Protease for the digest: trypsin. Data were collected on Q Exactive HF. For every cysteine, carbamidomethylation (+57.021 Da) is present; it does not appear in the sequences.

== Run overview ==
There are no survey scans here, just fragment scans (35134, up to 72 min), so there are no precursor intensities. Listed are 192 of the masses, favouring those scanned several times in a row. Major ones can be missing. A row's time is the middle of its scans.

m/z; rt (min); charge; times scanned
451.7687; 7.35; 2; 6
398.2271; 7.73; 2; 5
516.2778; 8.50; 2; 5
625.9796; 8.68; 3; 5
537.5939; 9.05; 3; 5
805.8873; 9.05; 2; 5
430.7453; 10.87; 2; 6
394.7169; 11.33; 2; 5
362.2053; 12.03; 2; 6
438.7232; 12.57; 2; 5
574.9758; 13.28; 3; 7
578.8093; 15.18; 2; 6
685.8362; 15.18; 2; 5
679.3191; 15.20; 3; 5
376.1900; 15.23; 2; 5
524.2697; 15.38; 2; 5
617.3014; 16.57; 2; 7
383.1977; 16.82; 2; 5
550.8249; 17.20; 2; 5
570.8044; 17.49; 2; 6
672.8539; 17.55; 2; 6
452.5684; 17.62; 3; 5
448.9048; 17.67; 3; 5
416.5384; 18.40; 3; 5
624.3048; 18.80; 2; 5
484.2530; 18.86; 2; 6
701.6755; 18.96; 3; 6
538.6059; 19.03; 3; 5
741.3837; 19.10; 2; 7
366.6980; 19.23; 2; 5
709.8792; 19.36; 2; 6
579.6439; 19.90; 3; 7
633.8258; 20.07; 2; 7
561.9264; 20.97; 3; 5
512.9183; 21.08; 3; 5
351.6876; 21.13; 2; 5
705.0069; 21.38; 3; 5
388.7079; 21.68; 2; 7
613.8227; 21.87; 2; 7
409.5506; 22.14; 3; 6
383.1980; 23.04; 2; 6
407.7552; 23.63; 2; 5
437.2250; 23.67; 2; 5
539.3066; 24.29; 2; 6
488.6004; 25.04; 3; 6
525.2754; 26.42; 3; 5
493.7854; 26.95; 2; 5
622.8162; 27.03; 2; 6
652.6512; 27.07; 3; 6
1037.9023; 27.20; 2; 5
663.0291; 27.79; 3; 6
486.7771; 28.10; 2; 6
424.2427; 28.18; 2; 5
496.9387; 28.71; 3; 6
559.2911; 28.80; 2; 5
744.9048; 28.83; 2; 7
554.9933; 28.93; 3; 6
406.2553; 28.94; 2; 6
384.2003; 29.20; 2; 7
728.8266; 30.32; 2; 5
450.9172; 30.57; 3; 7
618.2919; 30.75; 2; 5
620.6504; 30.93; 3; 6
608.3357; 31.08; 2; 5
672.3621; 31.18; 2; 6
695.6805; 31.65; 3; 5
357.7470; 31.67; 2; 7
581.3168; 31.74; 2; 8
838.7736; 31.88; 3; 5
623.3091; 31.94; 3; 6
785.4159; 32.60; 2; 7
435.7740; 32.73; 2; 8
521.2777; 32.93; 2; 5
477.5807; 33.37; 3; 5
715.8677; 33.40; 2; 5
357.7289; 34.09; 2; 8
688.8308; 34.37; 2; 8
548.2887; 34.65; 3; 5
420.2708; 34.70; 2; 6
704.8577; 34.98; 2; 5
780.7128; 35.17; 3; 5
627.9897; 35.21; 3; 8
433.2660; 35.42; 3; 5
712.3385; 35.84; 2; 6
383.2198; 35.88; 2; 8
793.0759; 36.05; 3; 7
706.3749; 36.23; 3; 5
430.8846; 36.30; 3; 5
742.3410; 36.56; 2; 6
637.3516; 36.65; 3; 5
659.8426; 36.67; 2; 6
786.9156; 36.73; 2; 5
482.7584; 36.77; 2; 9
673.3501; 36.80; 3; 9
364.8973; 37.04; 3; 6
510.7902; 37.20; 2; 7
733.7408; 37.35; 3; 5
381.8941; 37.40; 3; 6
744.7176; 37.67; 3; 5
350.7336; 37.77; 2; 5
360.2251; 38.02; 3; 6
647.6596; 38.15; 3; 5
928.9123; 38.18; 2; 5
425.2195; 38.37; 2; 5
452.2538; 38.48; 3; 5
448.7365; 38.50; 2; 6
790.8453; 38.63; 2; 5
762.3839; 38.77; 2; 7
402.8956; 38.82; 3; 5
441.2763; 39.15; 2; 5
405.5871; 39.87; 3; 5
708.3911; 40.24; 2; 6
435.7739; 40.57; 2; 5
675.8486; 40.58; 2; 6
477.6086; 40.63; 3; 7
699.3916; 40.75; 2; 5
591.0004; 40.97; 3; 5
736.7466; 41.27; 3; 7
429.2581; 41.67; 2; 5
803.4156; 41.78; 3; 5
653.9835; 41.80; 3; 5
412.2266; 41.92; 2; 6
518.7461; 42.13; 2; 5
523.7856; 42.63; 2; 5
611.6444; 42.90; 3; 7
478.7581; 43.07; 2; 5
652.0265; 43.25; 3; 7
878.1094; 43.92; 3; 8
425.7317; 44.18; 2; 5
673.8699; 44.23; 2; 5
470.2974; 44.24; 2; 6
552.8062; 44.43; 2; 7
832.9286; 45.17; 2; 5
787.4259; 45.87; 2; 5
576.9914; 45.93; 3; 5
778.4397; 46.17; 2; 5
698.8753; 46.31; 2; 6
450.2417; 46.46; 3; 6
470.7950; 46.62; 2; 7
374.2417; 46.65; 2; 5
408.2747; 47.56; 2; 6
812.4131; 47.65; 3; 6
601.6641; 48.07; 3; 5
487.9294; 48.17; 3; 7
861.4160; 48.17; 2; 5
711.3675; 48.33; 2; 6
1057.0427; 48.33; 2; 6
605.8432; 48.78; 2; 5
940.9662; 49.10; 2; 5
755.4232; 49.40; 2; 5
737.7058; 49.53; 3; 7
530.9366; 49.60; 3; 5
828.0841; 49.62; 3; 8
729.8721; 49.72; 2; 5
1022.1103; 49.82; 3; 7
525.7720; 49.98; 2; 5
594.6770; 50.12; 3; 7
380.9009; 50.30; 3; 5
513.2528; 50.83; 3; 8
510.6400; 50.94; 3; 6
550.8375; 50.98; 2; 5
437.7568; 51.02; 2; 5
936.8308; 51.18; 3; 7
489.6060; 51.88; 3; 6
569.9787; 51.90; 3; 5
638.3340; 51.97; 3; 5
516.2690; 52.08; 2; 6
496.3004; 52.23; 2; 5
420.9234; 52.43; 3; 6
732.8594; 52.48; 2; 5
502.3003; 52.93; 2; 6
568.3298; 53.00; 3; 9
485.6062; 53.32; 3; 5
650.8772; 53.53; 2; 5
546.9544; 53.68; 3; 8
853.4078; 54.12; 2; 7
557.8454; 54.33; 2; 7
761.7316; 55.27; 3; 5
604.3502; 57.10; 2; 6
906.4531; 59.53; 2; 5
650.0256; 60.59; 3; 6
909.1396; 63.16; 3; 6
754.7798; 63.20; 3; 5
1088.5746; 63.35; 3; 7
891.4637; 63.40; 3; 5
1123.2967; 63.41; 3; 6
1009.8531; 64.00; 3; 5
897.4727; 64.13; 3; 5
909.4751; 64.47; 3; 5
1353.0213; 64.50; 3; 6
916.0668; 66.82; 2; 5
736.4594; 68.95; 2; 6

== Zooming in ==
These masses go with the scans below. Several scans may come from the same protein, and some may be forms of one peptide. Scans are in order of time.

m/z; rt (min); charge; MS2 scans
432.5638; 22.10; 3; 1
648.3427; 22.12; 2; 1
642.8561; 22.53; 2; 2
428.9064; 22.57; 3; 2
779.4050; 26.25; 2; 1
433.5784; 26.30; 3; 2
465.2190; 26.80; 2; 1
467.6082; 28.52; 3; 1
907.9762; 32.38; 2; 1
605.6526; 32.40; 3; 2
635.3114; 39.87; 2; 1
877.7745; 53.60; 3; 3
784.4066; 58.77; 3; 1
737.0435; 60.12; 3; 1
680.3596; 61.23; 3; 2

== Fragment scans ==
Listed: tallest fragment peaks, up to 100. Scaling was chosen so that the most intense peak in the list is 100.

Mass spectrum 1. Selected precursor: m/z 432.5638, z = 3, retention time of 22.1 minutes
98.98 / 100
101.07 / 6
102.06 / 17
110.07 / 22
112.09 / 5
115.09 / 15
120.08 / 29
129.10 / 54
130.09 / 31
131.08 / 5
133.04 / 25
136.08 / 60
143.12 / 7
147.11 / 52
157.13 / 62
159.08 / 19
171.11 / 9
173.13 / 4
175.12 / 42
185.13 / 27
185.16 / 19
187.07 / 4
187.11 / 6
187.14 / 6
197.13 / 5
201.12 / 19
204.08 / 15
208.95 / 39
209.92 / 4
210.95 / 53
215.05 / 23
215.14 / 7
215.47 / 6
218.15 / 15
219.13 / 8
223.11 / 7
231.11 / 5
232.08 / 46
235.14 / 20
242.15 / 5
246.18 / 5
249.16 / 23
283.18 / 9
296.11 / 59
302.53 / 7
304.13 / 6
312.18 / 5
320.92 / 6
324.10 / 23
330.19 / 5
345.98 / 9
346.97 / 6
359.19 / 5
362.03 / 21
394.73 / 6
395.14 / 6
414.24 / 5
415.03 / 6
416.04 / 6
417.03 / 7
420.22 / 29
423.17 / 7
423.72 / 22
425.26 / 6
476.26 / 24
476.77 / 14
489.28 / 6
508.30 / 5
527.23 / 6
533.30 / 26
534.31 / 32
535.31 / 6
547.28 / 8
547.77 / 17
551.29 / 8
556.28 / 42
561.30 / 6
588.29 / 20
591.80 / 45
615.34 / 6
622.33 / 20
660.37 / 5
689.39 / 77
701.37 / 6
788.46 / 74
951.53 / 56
Proposed sequence: IACYVTVRGEK, 99%
Fragment ions:
| m/z | ion |
|---|---|
| 102.06 | imm(E) |
| 112.09 | imm(R-NH3) |
| 129.10 | y1-H2O+ |
| 130.09 | y1-NH3+ |
| 133.04 | imm(C(cam)) |
| 136.08 | imm(Y) |
| 147.11 | y1+ |
| 157.13 | a2+ |
| 185.13 | b2+ |
| 394.73 | y7++ |
| 395.14 | internal ACY |
| 423.17 | internal CYV |
| 489.28 | y4+ |
| 547.28 | y9-H2O++ |
| 547.77 | y9-NH3++ |
| 556.28 | y9++ |
| 591.80 | y10++ |
| 689.39 | y6+ |
| 788.46 | y7+ |
| 951.53 | y8+ |

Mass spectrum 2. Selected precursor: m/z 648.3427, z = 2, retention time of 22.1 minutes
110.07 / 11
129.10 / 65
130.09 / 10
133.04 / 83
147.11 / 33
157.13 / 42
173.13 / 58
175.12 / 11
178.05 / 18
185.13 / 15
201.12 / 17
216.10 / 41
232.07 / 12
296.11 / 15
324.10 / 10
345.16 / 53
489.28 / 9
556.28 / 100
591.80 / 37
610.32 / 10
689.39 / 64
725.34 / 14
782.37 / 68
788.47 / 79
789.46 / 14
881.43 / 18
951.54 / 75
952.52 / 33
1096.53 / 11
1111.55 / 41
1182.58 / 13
Same neutral mass as scan 1, at another charge and at about the same time. Recurring here: that scan's b2+, y1+, y4+, y6+, y7+, y9++ and y10++.
Proposed sequence: IACYVTVRGEK, 99%
Fragment ions:
| m/z | ion |
|---|---|
| 129.10 | y1-H2O+ |
| 130.09 | y1-NH3+ |
| 133.04 | imm(C(cam)) |
| 147.11 | y1+ |
| 157.13 | a2+ |
| 185.13 | b2+ |
| 232.07 | internal AC |
| 296.11 | internal CY-CO |
| 324.10 | internal CY |
| 345.16 | b3+ |
| 489.28 | y4+ |
| 556.28 | y9++ |
| 591.80 | y10++ |
| 689.39 | y6+ |
| 788.47 | y7+ |
| 1111.55 | y9+ |
Likely also present: TVTNVGDGAATYK (2+, m/z 648.82): b2+ 201.12, y6+ 610.32, y7+ 725.34, y8+ 782.37, y11+ 1096.53

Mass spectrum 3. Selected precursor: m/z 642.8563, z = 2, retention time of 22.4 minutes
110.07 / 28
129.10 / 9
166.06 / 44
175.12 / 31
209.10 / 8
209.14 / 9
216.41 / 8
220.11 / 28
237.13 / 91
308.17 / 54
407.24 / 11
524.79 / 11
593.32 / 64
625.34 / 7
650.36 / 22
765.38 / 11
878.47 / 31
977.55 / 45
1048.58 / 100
Proposed sequence: VHAVIDKFAER, 99%
Fragment ions:
| m/z | ion |
|---|---|
| 110.07 | imm(H) |
| 175.12 | y1+ |
| 209.10 | internal HA |
| 209.14 | a2+ |
| 237.13 | b2+ |
| 308.17 | b3+ |
| 407.24 | b4+ |
| 524.79 | y9++ |
| 593.32 | y10++ |
| 650.36 | y5+ |
| 765.38 | y6+ |
| 878.47 | y7+ |
| 977.55 | y8+ |
| 1048.58 | y9+ |

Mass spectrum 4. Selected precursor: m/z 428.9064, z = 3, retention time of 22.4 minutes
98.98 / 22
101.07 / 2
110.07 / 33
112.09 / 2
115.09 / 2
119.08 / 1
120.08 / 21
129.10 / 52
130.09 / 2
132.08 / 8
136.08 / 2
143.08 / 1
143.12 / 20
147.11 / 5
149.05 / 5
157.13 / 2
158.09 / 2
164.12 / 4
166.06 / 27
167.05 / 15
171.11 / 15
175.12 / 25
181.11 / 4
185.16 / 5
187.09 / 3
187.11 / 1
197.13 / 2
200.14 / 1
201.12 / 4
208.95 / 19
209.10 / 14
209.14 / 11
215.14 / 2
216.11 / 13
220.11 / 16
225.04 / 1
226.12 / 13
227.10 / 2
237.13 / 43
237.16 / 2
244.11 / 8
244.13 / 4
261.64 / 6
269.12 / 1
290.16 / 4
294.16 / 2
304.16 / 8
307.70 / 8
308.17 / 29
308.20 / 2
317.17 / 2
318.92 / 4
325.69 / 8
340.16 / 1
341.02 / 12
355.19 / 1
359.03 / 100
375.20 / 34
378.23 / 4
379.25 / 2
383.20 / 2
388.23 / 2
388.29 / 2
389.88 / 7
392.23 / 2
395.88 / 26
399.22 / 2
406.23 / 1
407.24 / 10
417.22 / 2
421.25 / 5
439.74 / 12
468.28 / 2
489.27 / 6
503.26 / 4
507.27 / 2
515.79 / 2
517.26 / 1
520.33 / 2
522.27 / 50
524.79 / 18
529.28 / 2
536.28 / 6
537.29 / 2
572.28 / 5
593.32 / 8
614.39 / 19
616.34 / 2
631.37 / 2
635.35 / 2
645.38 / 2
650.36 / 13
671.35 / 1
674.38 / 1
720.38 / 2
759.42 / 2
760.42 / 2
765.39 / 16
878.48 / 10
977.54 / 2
Same neutral mass as scan 3, at another charge and at about the same time. Recurring here: that scan's b4+, y1+, y5+, y6+, y7+, y8+, y9++ and y10++.
Proposed sequence: VHAVIDKFAER, 99%
Fragment ions:
| m/z | ion |
|---|---|
| 110.07 | imm(H) |
| 112.09 | imm(R-NH3) |
| 120.08 | imm(F) |
| 143.12 | internal AV-CO |
| 158.09 | y1-NH3+ |
| 171.11 | internal AV |
| 175.12 | y1+ |
| 181.11 | internal HA-CO |
| 209.10 | internal HA |
| 209.14 | a2+ |
| 237.13 | b2+ |
| 244.13 | internal DK |
| 261.64 | y4++ |
| 290.16 | b3-H2O+ |
| 304.16 | y2+ |
| 308.17 | b3+ |
| 317.17 | y5-NH3++ |
| 325.69 | y5++ |
| 375.20 | y3+ |
| 379.25 | a4+ |
| 383.20 | y6++ |
| 395.88 | y10+++ |
| 399.22 | internal AVID |
| 407.24 | b4+ |
| 421.25 | internal HAVI |
| 439.74 | y7++ |
| 489.27 | y8++ |
| 515.79 | y9-H2O++ |
| 520.33 | b5+ |
| 522.27 | y4+ |
| 524.79 | y9++ |
| 593.32 | y10++ |
| 635.35 | b6+ |
| 650.36 | y5+ |
| 765.39 | y6+ |
| 878.48 | y7+ |
| 977.54 | y8+ |

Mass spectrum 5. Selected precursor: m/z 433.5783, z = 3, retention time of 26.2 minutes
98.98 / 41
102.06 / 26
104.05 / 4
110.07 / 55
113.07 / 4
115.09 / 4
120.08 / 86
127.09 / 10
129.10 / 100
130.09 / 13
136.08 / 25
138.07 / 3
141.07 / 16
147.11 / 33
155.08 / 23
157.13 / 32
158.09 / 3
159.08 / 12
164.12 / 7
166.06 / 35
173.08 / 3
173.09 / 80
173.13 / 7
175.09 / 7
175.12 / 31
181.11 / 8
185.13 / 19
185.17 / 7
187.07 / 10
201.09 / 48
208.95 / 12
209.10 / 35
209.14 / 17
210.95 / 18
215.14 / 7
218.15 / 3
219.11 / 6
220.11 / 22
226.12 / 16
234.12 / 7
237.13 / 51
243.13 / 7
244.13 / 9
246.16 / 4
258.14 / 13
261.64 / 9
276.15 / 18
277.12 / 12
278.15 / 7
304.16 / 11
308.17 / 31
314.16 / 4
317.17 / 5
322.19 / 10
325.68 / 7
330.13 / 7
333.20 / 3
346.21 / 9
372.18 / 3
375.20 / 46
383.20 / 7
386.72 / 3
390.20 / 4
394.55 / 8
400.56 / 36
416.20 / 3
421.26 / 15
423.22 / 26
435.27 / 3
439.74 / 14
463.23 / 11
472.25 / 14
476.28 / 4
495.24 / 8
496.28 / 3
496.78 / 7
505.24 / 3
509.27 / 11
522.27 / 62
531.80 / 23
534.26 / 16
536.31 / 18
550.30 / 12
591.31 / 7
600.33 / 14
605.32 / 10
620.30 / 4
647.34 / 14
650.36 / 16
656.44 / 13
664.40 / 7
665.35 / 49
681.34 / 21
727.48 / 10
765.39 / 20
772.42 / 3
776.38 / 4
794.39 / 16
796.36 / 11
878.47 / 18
Proposed sequence: no confident match

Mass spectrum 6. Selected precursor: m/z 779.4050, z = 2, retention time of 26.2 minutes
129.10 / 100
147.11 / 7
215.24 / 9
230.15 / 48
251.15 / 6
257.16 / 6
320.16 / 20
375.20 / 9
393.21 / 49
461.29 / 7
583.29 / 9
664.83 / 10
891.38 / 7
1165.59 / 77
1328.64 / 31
Proposed sequence: TKYPESDIYWKK, 90%
Fragment ions:
| m/z | ion |
|---|---|
| 129.10 | y1-H2O+ |
| 147.11 | y1+ |
| 230.15 | b2+ |
| 375.20 | b3-H2O+ |
| 393.21 | b3+ |
| 461.29 | y3+ |
| 583.29 | y9++ |
| 664.83 | y10++ |
| 1165.59 | y9+ |
| 1328.64 | y10+ |

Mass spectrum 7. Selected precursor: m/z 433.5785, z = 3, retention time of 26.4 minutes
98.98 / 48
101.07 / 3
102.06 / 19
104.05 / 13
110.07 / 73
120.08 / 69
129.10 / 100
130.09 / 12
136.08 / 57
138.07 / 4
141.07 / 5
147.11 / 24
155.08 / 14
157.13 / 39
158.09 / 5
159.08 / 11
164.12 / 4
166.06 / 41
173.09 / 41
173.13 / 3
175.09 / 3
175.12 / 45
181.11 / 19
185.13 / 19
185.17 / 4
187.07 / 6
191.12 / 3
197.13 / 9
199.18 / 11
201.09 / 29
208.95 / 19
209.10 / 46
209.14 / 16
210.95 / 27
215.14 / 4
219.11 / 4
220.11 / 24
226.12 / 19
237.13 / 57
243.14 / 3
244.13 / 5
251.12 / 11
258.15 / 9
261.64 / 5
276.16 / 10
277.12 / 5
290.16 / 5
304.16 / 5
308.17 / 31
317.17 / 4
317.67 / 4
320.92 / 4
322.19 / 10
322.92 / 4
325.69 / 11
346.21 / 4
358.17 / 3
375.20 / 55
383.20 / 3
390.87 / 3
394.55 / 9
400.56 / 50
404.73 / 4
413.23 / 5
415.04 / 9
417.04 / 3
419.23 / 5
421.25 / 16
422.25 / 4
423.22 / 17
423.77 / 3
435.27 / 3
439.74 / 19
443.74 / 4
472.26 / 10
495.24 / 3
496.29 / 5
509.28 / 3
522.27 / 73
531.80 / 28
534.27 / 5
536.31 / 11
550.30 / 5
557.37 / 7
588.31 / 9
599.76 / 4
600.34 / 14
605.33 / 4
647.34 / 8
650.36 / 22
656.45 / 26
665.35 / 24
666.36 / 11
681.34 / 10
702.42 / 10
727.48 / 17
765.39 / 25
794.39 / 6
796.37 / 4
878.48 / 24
Proposed sequence: no confident match

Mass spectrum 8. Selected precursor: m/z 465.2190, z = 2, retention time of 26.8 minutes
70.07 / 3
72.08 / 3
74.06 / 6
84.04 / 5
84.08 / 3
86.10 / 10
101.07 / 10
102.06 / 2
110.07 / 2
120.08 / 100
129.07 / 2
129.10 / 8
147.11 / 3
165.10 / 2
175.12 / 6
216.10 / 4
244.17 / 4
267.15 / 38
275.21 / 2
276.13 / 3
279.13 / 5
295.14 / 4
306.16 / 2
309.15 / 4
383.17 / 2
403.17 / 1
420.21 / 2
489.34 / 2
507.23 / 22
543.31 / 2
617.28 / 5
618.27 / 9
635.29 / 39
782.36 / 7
Proposed sequence: FFQSNMR, 99%
Fragment ions:
| m/z | ion |
|---|---|
| 84.04 | imm(Q-NH3) |
| 101.07 | imm(Q) |
| 120.08 | imm(F) |
| 175.12 | y1+ |
| 216.10 | internal QS |
| 267.15 | a2+ |
| 276.13 | internal FQ |
| 295.14 | b2+ |
| 306.16 | y2+ |
| 309.15 | y5-H2O++ |
| 383.17 | y6-NH3++ |
| 403.17 | y3-NH3+ |
| 420.21 | y3+ |
| 507.23 | y4+ |
| 617.28 | y5-H2O+ |
| 618.27 | y5-NH3+ |
| 635.29 | y5+ |
| 782.36 | y6+ |

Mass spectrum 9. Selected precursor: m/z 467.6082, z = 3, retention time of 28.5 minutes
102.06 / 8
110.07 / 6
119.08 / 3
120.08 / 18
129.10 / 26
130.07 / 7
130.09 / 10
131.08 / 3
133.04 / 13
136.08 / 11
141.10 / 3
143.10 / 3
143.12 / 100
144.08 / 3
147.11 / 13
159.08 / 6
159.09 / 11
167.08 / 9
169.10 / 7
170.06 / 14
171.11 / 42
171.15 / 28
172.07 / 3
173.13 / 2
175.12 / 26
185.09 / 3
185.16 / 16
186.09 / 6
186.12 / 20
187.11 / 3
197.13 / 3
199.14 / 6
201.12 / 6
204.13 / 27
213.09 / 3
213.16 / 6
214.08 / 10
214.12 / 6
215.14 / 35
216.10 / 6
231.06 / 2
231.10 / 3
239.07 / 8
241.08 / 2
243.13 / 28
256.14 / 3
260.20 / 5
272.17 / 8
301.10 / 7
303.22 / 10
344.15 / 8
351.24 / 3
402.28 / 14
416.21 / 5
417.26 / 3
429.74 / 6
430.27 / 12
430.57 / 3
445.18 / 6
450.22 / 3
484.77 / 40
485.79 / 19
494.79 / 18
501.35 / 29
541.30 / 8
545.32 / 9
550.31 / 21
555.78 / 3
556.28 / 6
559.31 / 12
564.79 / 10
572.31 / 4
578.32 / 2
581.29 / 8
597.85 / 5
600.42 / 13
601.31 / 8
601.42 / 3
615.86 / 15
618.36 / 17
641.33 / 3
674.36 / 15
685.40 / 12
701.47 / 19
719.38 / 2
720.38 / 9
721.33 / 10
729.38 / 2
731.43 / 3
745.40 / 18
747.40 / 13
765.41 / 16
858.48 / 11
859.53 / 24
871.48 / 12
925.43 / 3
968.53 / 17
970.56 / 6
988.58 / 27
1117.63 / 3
Proposed sequence: AVLEEGTTVVVKR, 99%
Fragment ions:
| m/z | ion |
|---|---|
| 102.06 | imm(E) |
| 143.12 | a2+ |
| 171.11 | b2+ |
| 175.12 | y1+ |
| 303.22 | y2+ |
| 351.24 | y6++ |
| 402.28 | y3+ |
| 430.27 | y8++ |
| 485.79 | y9-H2O++ |
| 494.79 | y9++ |
| 501.35 | y4+ |
| 550.31 | y10-H2O++ |
| 559.31 | y10++ |
| 581.29 | b6-H2O+ |
| 600.42 | y5+ |
| 615.86 | y11++ |
| 701.47 | y6+ |
| 859.53 | y8+ |
| 970.56 | y9-H2O+ |
| 988.58 | y9+ |
| 1117.63 | y10+ |
Likely also present: NGTCPWLRPDGK (3+, m/z 467.56): y1+ 147.11, b2+ 172.07, y2+ 204.13, y4+ 416.21, y6+ 685.40, y7+ 871.48, y8+ 968.53

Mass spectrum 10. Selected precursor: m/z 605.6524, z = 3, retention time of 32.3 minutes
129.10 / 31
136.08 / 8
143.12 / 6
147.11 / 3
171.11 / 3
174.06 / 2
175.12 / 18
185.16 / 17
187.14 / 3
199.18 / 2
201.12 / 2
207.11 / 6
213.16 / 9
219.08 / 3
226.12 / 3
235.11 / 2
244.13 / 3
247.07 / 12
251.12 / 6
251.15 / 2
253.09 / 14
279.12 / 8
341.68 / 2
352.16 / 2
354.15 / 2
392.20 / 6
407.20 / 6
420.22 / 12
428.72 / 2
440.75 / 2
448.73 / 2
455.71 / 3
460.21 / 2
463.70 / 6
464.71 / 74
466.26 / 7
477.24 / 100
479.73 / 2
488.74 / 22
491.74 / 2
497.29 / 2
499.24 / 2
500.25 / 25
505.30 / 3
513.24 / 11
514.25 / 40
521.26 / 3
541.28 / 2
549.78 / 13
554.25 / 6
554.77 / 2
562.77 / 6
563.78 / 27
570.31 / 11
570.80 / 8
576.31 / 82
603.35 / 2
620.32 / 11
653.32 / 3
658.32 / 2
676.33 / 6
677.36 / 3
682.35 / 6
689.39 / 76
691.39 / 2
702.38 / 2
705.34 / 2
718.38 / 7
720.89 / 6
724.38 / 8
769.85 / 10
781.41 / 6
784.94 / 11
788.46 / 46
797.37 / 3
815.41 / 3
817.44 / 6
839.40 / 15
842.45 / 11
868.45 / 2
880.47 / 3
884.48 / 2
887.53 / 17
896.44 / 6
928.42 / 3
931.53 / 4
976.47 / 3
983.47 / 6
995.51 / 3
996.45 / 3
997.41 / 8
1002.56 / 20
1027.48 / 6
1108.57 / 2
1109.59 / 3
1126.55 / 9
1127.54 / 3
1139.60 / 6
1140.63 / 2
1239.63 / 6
Proposed sequence: MDK(me)STVHDVVLVGGSTR, 45%; or anything else, 55%
Fragment ions:
| m/z | ion |
|---|---|
| 175.12 | y1+ |
| 185.16 | internal VL-CO |
| 201.12 | internal TV |
| 213.16 | internal VL |
| 219.08 | a2+ |
| 247.07 | b2+ |
| 253.09 | internal HD |
| 407.20 | b7++ |
| 420.22 | y4+ |
| 455.71 | b8-H2O++ |
| 460.21 | y5-NH3+ |
| 464.71 | b8++ |
| 477.24 | y5+ |
| 514.25 | b9++ |
| 554.77 | b10-H2O++ |
| 563.78 | b10++ |
| 570.31 | y11++ |
| 576.31 | y6+ |
| 620.32 | b11++ |
| 658.32 | b6-H2O+ |
| 676.33 | b6+ |
| 689.39 | y7+ |
| 784.94 | y15++ |
| 788.46 | y8+ |
| 842.45 | y16++ |
| 887.53 | y9+ |
| 928.42 | b8+ |
| 1002.56 | y10+ |
| 1027.48 | b9+ |
| 1126.55 | b10+ |
| 1139.60 | y11+ |
| 1239.63 | b11+ |

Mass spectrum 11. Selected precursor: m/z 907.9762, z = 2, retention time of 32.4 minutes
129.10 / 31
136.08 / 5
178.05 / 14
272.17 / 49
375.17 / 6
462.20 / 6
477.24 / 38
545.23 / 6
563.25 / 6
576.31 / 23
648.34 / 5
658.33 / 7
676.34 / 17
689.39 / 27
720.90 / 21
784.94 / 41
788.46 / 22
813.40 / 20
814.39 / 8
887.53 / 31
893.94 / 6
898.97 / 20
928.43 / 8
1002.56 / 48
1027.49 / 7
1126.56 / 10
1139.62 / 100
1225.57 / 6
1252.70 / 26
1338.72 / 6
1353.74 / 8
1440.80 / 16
Proposed sequence: no confident match

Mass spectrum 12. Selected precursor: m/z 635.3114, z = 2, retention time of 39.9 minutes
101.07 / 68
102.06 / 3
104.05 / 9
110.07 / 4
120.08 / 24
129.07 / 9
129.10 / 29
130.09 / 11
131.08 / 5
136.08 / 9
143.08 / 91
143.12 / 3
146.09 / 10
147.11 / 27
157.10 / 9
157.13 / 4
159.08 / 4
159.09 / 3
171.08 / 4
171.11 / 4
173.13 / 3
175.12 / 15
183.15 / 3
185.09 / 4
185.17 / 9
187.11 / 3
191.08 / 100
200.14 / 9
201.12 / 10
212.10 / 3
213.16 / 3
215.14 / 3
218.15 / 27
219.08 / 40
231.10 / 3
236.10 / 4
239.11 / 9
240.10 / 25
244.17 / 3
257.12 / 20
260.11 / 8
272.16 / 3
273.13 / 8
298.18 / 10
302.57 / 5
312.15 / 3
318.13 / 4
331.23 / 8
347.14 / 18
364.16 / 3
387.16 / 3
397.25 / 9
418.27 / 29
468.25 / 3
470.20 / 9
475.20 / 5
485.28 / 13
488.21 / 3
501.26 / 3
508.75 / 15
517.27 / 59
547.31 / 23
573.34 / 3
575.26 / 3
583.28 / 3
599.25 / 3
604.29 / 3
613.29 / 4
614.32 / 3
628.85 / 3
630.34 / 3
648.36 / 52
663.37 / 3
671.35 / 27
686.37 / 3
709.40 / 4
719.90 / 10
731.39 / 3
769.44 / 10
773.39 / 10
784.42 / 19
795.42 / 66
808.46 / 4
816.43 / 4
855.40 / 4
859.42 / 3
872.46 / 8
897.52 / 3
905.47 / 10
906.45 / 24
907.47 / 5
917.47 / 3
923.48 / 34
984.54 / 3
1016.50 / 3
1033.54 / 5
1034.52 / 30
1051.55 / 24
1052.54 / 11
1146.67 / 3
Proposed sequence: SMQQFTESLAK, 99%
Fragment ions:
| m/z | ion |
|---|---|
| 101.07 | imm(Q) |
| 102.06 | imm(E) |
| 104.05 | imm(M) |
| 120.08 | imm(F) |
| 129.10 | y1-H2O+ |
| 130.09 | y1-NH3+ |
| 147.11 | y1+ |
| 191.08 | a2+ |
| 200.14 | y2-H2O+ |
| 201.12 | y2-NH3+ |
| 218.15 | y2+ |
| 219.08 | b2+ |
| 231.10 | internal TE |
| 257.12 | internal QQ |
| 260.11 | internal MQ |
| 318.13 | internal TES |
| 331.23 | y3+ |
| 347.14 | b3+ |
| 418.27 | y4+ |
| 475.20 | b4+ |
| 517.27 | y9-H2O++ |
| 547.31 | y5+ |
| 583.28 | y10-NH3++ |
| 648.36 | y6+ |
| 795.42 | y7+ |
| 905.47 | y8-H2O+ |
| 906.45 | y8-NH3+ |
| 923.48 | y8+ |
| 1033.54 | y9-H2O+ |
| 1034.52 | y9-NH3+ |
| 1051.55 | y9+ |

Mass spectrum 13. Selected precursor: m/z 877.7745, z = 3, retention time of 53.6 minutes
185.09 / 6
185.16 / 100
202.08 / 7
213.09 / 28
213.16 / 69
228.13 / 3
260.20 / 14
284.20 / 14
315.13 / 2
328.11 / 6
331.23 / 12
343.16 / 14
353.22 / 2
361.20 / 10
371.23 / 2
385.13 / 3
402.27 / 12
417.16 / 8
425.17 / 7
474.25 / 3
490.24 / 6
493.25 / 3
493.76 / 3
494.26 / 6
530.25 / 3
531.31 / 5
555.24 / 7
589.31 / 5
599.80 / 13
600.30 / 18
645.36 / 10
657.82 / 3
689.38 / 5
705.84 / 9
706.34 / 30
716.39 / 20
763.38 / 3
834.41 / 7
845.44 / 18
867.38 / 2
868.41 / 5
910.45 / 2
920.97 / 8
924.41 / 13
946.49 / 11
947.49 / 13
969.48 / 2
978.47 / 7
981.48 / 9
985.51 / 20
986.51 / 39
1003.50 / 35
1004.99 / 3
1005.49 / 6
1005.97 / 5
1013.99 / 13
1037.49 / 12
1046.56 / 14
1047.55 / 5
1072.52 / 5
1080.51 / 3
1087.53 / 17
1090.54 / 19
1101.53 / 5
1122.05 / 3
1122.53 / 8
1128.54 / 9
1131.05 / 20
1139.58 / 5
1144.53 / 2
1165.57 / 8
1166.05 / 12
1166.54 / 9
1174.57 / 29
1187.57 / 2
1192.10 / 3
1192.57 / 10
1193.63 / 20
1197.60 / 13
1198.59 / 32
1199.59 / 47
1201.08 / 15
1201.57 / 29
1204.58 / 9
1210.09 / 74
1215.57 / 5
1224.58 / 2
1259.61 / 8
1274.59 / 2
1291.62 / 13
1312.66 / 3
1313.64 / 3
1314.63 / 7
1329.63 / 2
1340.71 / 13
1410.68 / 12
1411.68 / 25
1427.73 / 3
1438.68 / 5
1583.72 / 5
Proposed sequence: LVASSFADRVFFSNSGTEANEAAIK, 99%
Fragment ions:
| m/z | ion |
|---|---|
| 185.16 | a2+ |
| 202.08 | internal SN |
| 213.16 | b2+ |
| 260.20 | y2+ |
| 284.20 | b3+ |
| 315.13 | internal EAN |
| 331.23 | y3+ |
| 353.22 | b4-H2O+ |
| 371.23 | b4+ |
| 402.27 | y4+ |
| 474.25 | b9++ |
| 490.24 | internal FADR |
| 493.25 | y10-H2O++ |
| 493.76 | y10-H2O++ 13C |
| 531.31 | y5+ |
| 645.36 | y6+ |
| 716.39 | y7+ |
| 834.41 | b16-H2O++ |
| 845.44 | y8+ |
| 920.97 | y17++ |
| 946.49 | y9+ |
| 947.49 | b9+ |
| 969.48 | y18-H2O++ |
| 978.47 | y18++ |
| 985.51 | y10-H2O+ |
| 1003.50 | y10+ |
| 1004.99 | y19-H2O++ |
| 1005.49 | y19-NH3++ |
| 1013.99 | y19++ |
| 1046.56 | b10+ |
| 1072.52 | y11-H2O+ |
| 1087.53 | y20++ |
| 1090.54 | y11+ |
| 1122.05 | y21-H2O++ |
| 1122.53 | y21-NH3++ |
| 1131.05 | y21++ |
| 1165.57 | y22-H2O++ |
| 1166.05 | y22-NH3++ |
| 1174.57 | y22++ |
| 1187.57 | y12-NH3+ |
| 1193.63 | b11+ |
| 1201.08 | y23-H2O++ |
| 1201.57 | y23-NH3++ |
| 1204.58 | y12+ |
| 1210.09 | y23++ |
| 1259.61 | y24++ |
| 1274.59 | y13-NH3+ |
| 1291.62 | y13+ |
| 1340.71 | b12+ |
| 1410.68 | b13-NH3+ |
| 1427.73 | b13+ |
| 1438.68 | y14+ |

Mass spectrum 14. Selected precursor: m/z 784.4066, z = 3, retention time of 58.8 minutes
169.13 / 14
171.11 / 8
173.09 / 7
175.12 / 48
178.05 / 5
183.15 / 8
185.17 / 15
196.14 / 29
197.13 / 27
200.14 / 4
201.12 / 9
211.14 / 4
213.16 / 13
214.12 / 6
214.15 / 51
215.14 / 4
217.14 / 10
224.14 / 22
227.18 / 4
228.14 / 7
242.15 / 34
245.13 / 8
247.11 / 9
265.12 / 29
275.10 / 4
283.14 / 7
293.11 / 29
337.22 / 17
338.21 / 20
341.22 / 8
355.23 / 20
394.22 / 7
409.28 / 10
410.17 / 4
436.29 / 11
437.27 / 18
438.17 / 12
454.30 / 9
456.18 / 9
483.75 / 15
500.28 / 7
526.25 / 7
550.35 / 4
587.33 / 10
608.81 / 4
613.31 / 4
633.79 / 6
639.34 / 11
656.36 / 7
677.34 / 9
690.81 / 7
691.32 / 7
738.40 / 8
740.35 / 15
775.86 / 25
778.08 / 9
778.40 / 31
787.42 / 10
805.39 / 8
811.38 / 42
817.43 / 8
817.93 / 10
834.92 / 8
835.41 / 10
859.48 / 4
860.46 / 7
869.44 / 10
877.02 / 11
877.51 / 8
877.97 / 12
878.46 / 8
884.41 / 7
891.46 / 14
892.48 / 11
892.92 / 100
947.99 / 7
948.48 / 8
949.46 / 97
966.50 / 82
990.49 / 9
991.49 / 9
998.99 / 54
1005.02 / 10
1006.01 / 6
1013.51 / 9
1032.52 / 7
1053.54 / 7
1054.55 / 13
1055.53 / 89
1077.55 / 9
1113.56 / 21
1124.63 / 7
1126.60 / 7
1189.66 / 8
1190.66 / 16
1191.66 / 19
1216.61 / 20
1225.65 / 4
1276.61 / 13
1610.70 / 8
Proposed sequence: QILVIYAAVNGFCDRMPLDR, 99%
Fragment ions:
| m/z | ion |
|---|---|
| 171.11 | internal AV |
| 175.12 | y1+ |
| 183.15 | internal PL-CO |
| 185.17 | internal LV-CO |
| 211.14 | internal PL |
| 213.16 | internal LV |
| 214.12 | internal VN |
| 214.15 | a2+ |
| 224.14 | b2-H2O+ |
| 227.18 | internal IL |
| 242.15 | b2+ |
| 337.22 | b3-H2O+ |
| 338.21 | b3-NH3+ |
| 355.23 | b3+ |
| 394.22 | y6++ |
| 436.29 | b4-H2O+ |
| 437.27 | b4-NH3+ |
| 454.30 | b4+ |
| 500.28 | y4+ |
| 550.35 | b5-NH3+ |
| 613.31 | y5-H2O+ |
| 633.79 | y10++ |
| 690.81 | y11++ |
| 691.32 | y11++ 13C |
| 740.35 | y12++ |
| 775.86 | y13++ |
| 778.40 | parent-H2O+++ |
| 811.38 | y14++ |
| 892.92 | y15++ |
| 949.46 | y16++ |
| 998.99 | y17++ |
| 1055.53 | y18++ |

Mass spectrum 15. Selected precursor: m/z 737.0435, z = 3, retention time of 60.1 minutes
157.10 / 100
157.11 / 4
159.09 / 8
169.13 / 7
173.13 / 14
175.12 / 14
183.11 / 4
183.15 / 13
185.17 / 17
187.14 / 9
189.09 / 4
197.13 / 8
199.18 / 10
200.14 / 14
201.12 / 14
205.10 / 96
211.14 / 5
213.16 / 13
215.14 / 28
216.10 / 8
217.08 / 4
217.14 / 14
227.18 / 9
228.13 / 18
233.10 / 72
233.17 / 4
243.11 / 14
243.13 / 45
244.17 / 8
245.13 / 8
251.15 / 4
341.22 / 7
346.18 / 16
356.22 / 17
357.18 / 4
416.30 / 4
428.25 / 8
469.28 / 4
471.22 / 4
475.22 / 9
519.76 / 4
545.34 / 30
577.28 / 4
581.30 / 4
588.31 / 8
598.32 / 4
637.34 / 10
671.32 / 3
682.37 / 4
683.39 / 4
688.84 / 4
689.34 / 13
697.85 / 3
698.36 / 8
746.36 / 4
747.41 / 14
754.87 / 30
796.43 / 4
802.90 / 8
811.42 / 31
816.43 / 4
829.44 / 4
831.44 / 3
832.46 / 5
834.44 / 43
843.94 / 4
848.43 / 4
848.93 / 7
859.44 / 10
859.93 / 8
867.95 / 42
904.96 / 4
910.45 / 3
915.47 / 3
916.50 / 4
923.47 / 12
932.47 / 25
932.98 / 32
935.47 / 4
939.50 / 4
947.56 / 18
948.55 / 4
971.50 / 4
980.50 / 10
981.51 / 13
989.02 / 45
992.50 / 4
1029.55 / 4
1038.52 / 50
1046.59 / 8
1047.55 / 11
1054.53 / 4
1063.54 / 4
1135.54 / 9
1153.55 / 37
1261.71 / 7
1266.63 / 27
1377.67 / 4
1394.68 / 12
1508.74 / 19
Proposed sequence: TMLELLNQLDGFSSDERIK, 99%
Fragment ions:
| m/z | ion |
|---|---|
| 199.18 | internal LL-CO |
| 200.14 | y3-NH3++ |
| 205.10 | a2+ |
| 215.14 | internal LE-CO |
| 217.14 | internal ML-CO |
| 227.18 | internal LL |
| 228.13 | internal LN |
| 233.10 | b2+ |
| 243.11 | internal NQ |
| 243.13 | internal LE |
| 245.13 | internal ML |
| 341.22 | internal LLN |
| 346.18 | b3+ |
| 356.22 | internal LEL |
| 357.18 | internal QLD |
| 416.30 | y3+ |
| 471.22 | internal NQLD |
| 475.22 | b4+ |
| 519.76 | y9++ |
| 545.34 | y4+ |
| 577.28 | y10++ |
| 588.31 | b5+ |
| 683.39 | b6-H2O+ |
| 688.84 | y12-H2O++ |
| 689.34 | y12-NH3++ |
| 697.85 | y12++ |
| 746.36 | y13-NH3++ |
| 747.41 | y6+ |
| 754.87 | y13++ |
| 802.90 | y14-NH3++ |
| 811.42 | y14++ |
| 816.43 | y7-H2O+ |
| 834.44 | y7+ |
| 859.44 | y15-NH3++ |
| 867.95 | y15++ |
| 923.47 | y16-H2O++ |
| 932.47 | y16++ |
| 932.98 | y16++ 13C |
| 980.50 | y17-NH3++ |
| 981.51 | y8+ |
| 989.02 | y17++ |
| 1038.52 | y9+ |
| 1054.53 | y18++ |
| 1135.54 | y10-H2O+ |
| 1153.55 | y10+ |
| 1266.63 | y11+ |
| 1377.67 | y12-NH3+ |
| 1394.68 | y12+ |
| 1508.74 | y13+ |

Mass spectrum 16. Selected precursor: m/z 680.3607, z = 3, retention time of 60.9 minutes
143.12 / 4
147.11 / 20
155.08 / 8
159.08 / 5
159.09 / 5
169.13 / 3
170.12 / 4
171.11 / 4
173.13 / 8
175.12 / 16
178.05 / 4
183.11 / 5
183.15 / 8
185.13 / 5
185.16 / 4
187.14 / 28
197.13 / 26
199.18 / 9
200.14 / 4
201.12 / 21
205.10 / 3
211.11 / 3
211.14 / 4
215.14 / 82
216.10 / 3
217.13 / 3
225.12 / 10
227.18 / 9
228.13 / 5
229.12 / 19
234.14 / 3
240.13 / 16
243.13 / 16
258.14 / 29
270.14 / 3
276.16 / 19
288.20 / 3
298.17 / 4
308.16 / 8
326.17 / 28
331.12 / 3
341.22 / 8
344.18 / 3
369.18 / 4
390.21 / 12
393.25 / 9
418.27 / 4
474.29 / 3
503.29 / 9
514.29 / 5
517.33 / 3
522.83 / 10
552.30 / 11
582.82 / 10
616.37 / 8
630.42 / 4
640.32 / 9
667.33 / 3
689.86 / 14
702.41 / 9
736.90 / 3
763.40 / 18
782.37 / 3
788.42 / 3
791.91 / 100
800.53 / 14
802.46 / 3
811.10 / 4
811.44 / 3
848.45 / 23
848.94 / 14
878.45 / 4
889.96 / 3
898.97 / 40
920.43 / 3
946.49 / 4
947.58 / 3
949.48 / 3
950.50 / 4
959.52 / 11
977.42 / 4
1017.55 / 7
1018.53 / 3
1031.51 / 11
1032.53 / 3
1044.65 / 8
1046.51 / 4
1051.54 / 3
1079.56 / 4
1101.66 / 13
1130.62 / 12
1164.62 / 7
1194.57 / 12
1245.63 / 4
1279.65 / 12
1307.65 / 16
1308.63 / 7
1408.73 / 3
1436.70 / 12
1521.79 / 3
Proposed sequence: EITLGFVDLLRDDYIEK, 99%
Fragment ions:
| m/z | ion |
|---|---|
| 143.12 | internal LG-CO |
| 147.11 | y1+ |
| 171.11 | internal LG |
| 199.18 | internal LL-CO |
| 201.12 | internal DL-CO |
| 205.10 | internal GF |
| 215.14 | a2+ |
| 225.12 | b2-H2O+ |
| 227.18 | internal LL |
| 229.12 | internal DL |
| 243.13 | b2+ |
| 258.14 | y2-H2O+ |
| 276.16 | y2+ |
| 326.17 | b3-H2O+ |
| 344.18 | b3+ |
| 514.29 | b5+ |
| 552.30 | y4+ |
| 582.82 | y9++ |
| 640.32 | y10++ |
| 667.33 | y5+ |
| 689.86 | y11++ |
| 763.40 | y12++ |
| 782.37 | y6+ |
| 791.91 | y13++ |
| 848.45 | y14++ |
| 889.96 | y15-H2O++ |
| 898.97 | y15++ |
| 1051.54 | y8+ |
| 1164.62 | y9+ |
| 1279.65 | y10+ |

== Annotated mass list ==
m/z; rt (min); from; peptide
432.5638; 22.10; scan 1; IACYVTVRGEK
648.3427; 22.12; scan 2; IACYVTVRGEK
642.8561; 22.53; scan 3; VHAVIDKFAER
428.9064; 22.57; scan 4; VHAVIDKFAER
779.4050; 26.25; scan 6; TKYPESDIYWKK
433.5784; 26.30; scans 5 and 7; unknown
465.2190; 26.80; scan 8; FFQSNMR
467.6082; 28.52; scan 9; AVLEEGTTVVVKR
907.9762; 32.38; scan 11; unknown
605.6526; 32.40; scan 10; MDK(me)STVHDVVLVGGSTR (only a guess)
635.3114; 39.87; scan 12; SMQQFTESLAK
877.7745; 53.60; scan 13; LVASSFADRVFFSNSGTEANEAAIK
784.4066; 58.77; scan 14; QILVIYAAVNGFCDRMPLDR
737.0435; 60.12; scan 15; TMLELLNQLDGFSSDERIK
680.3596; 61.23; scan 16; EITLGFVDLLRDDYIEK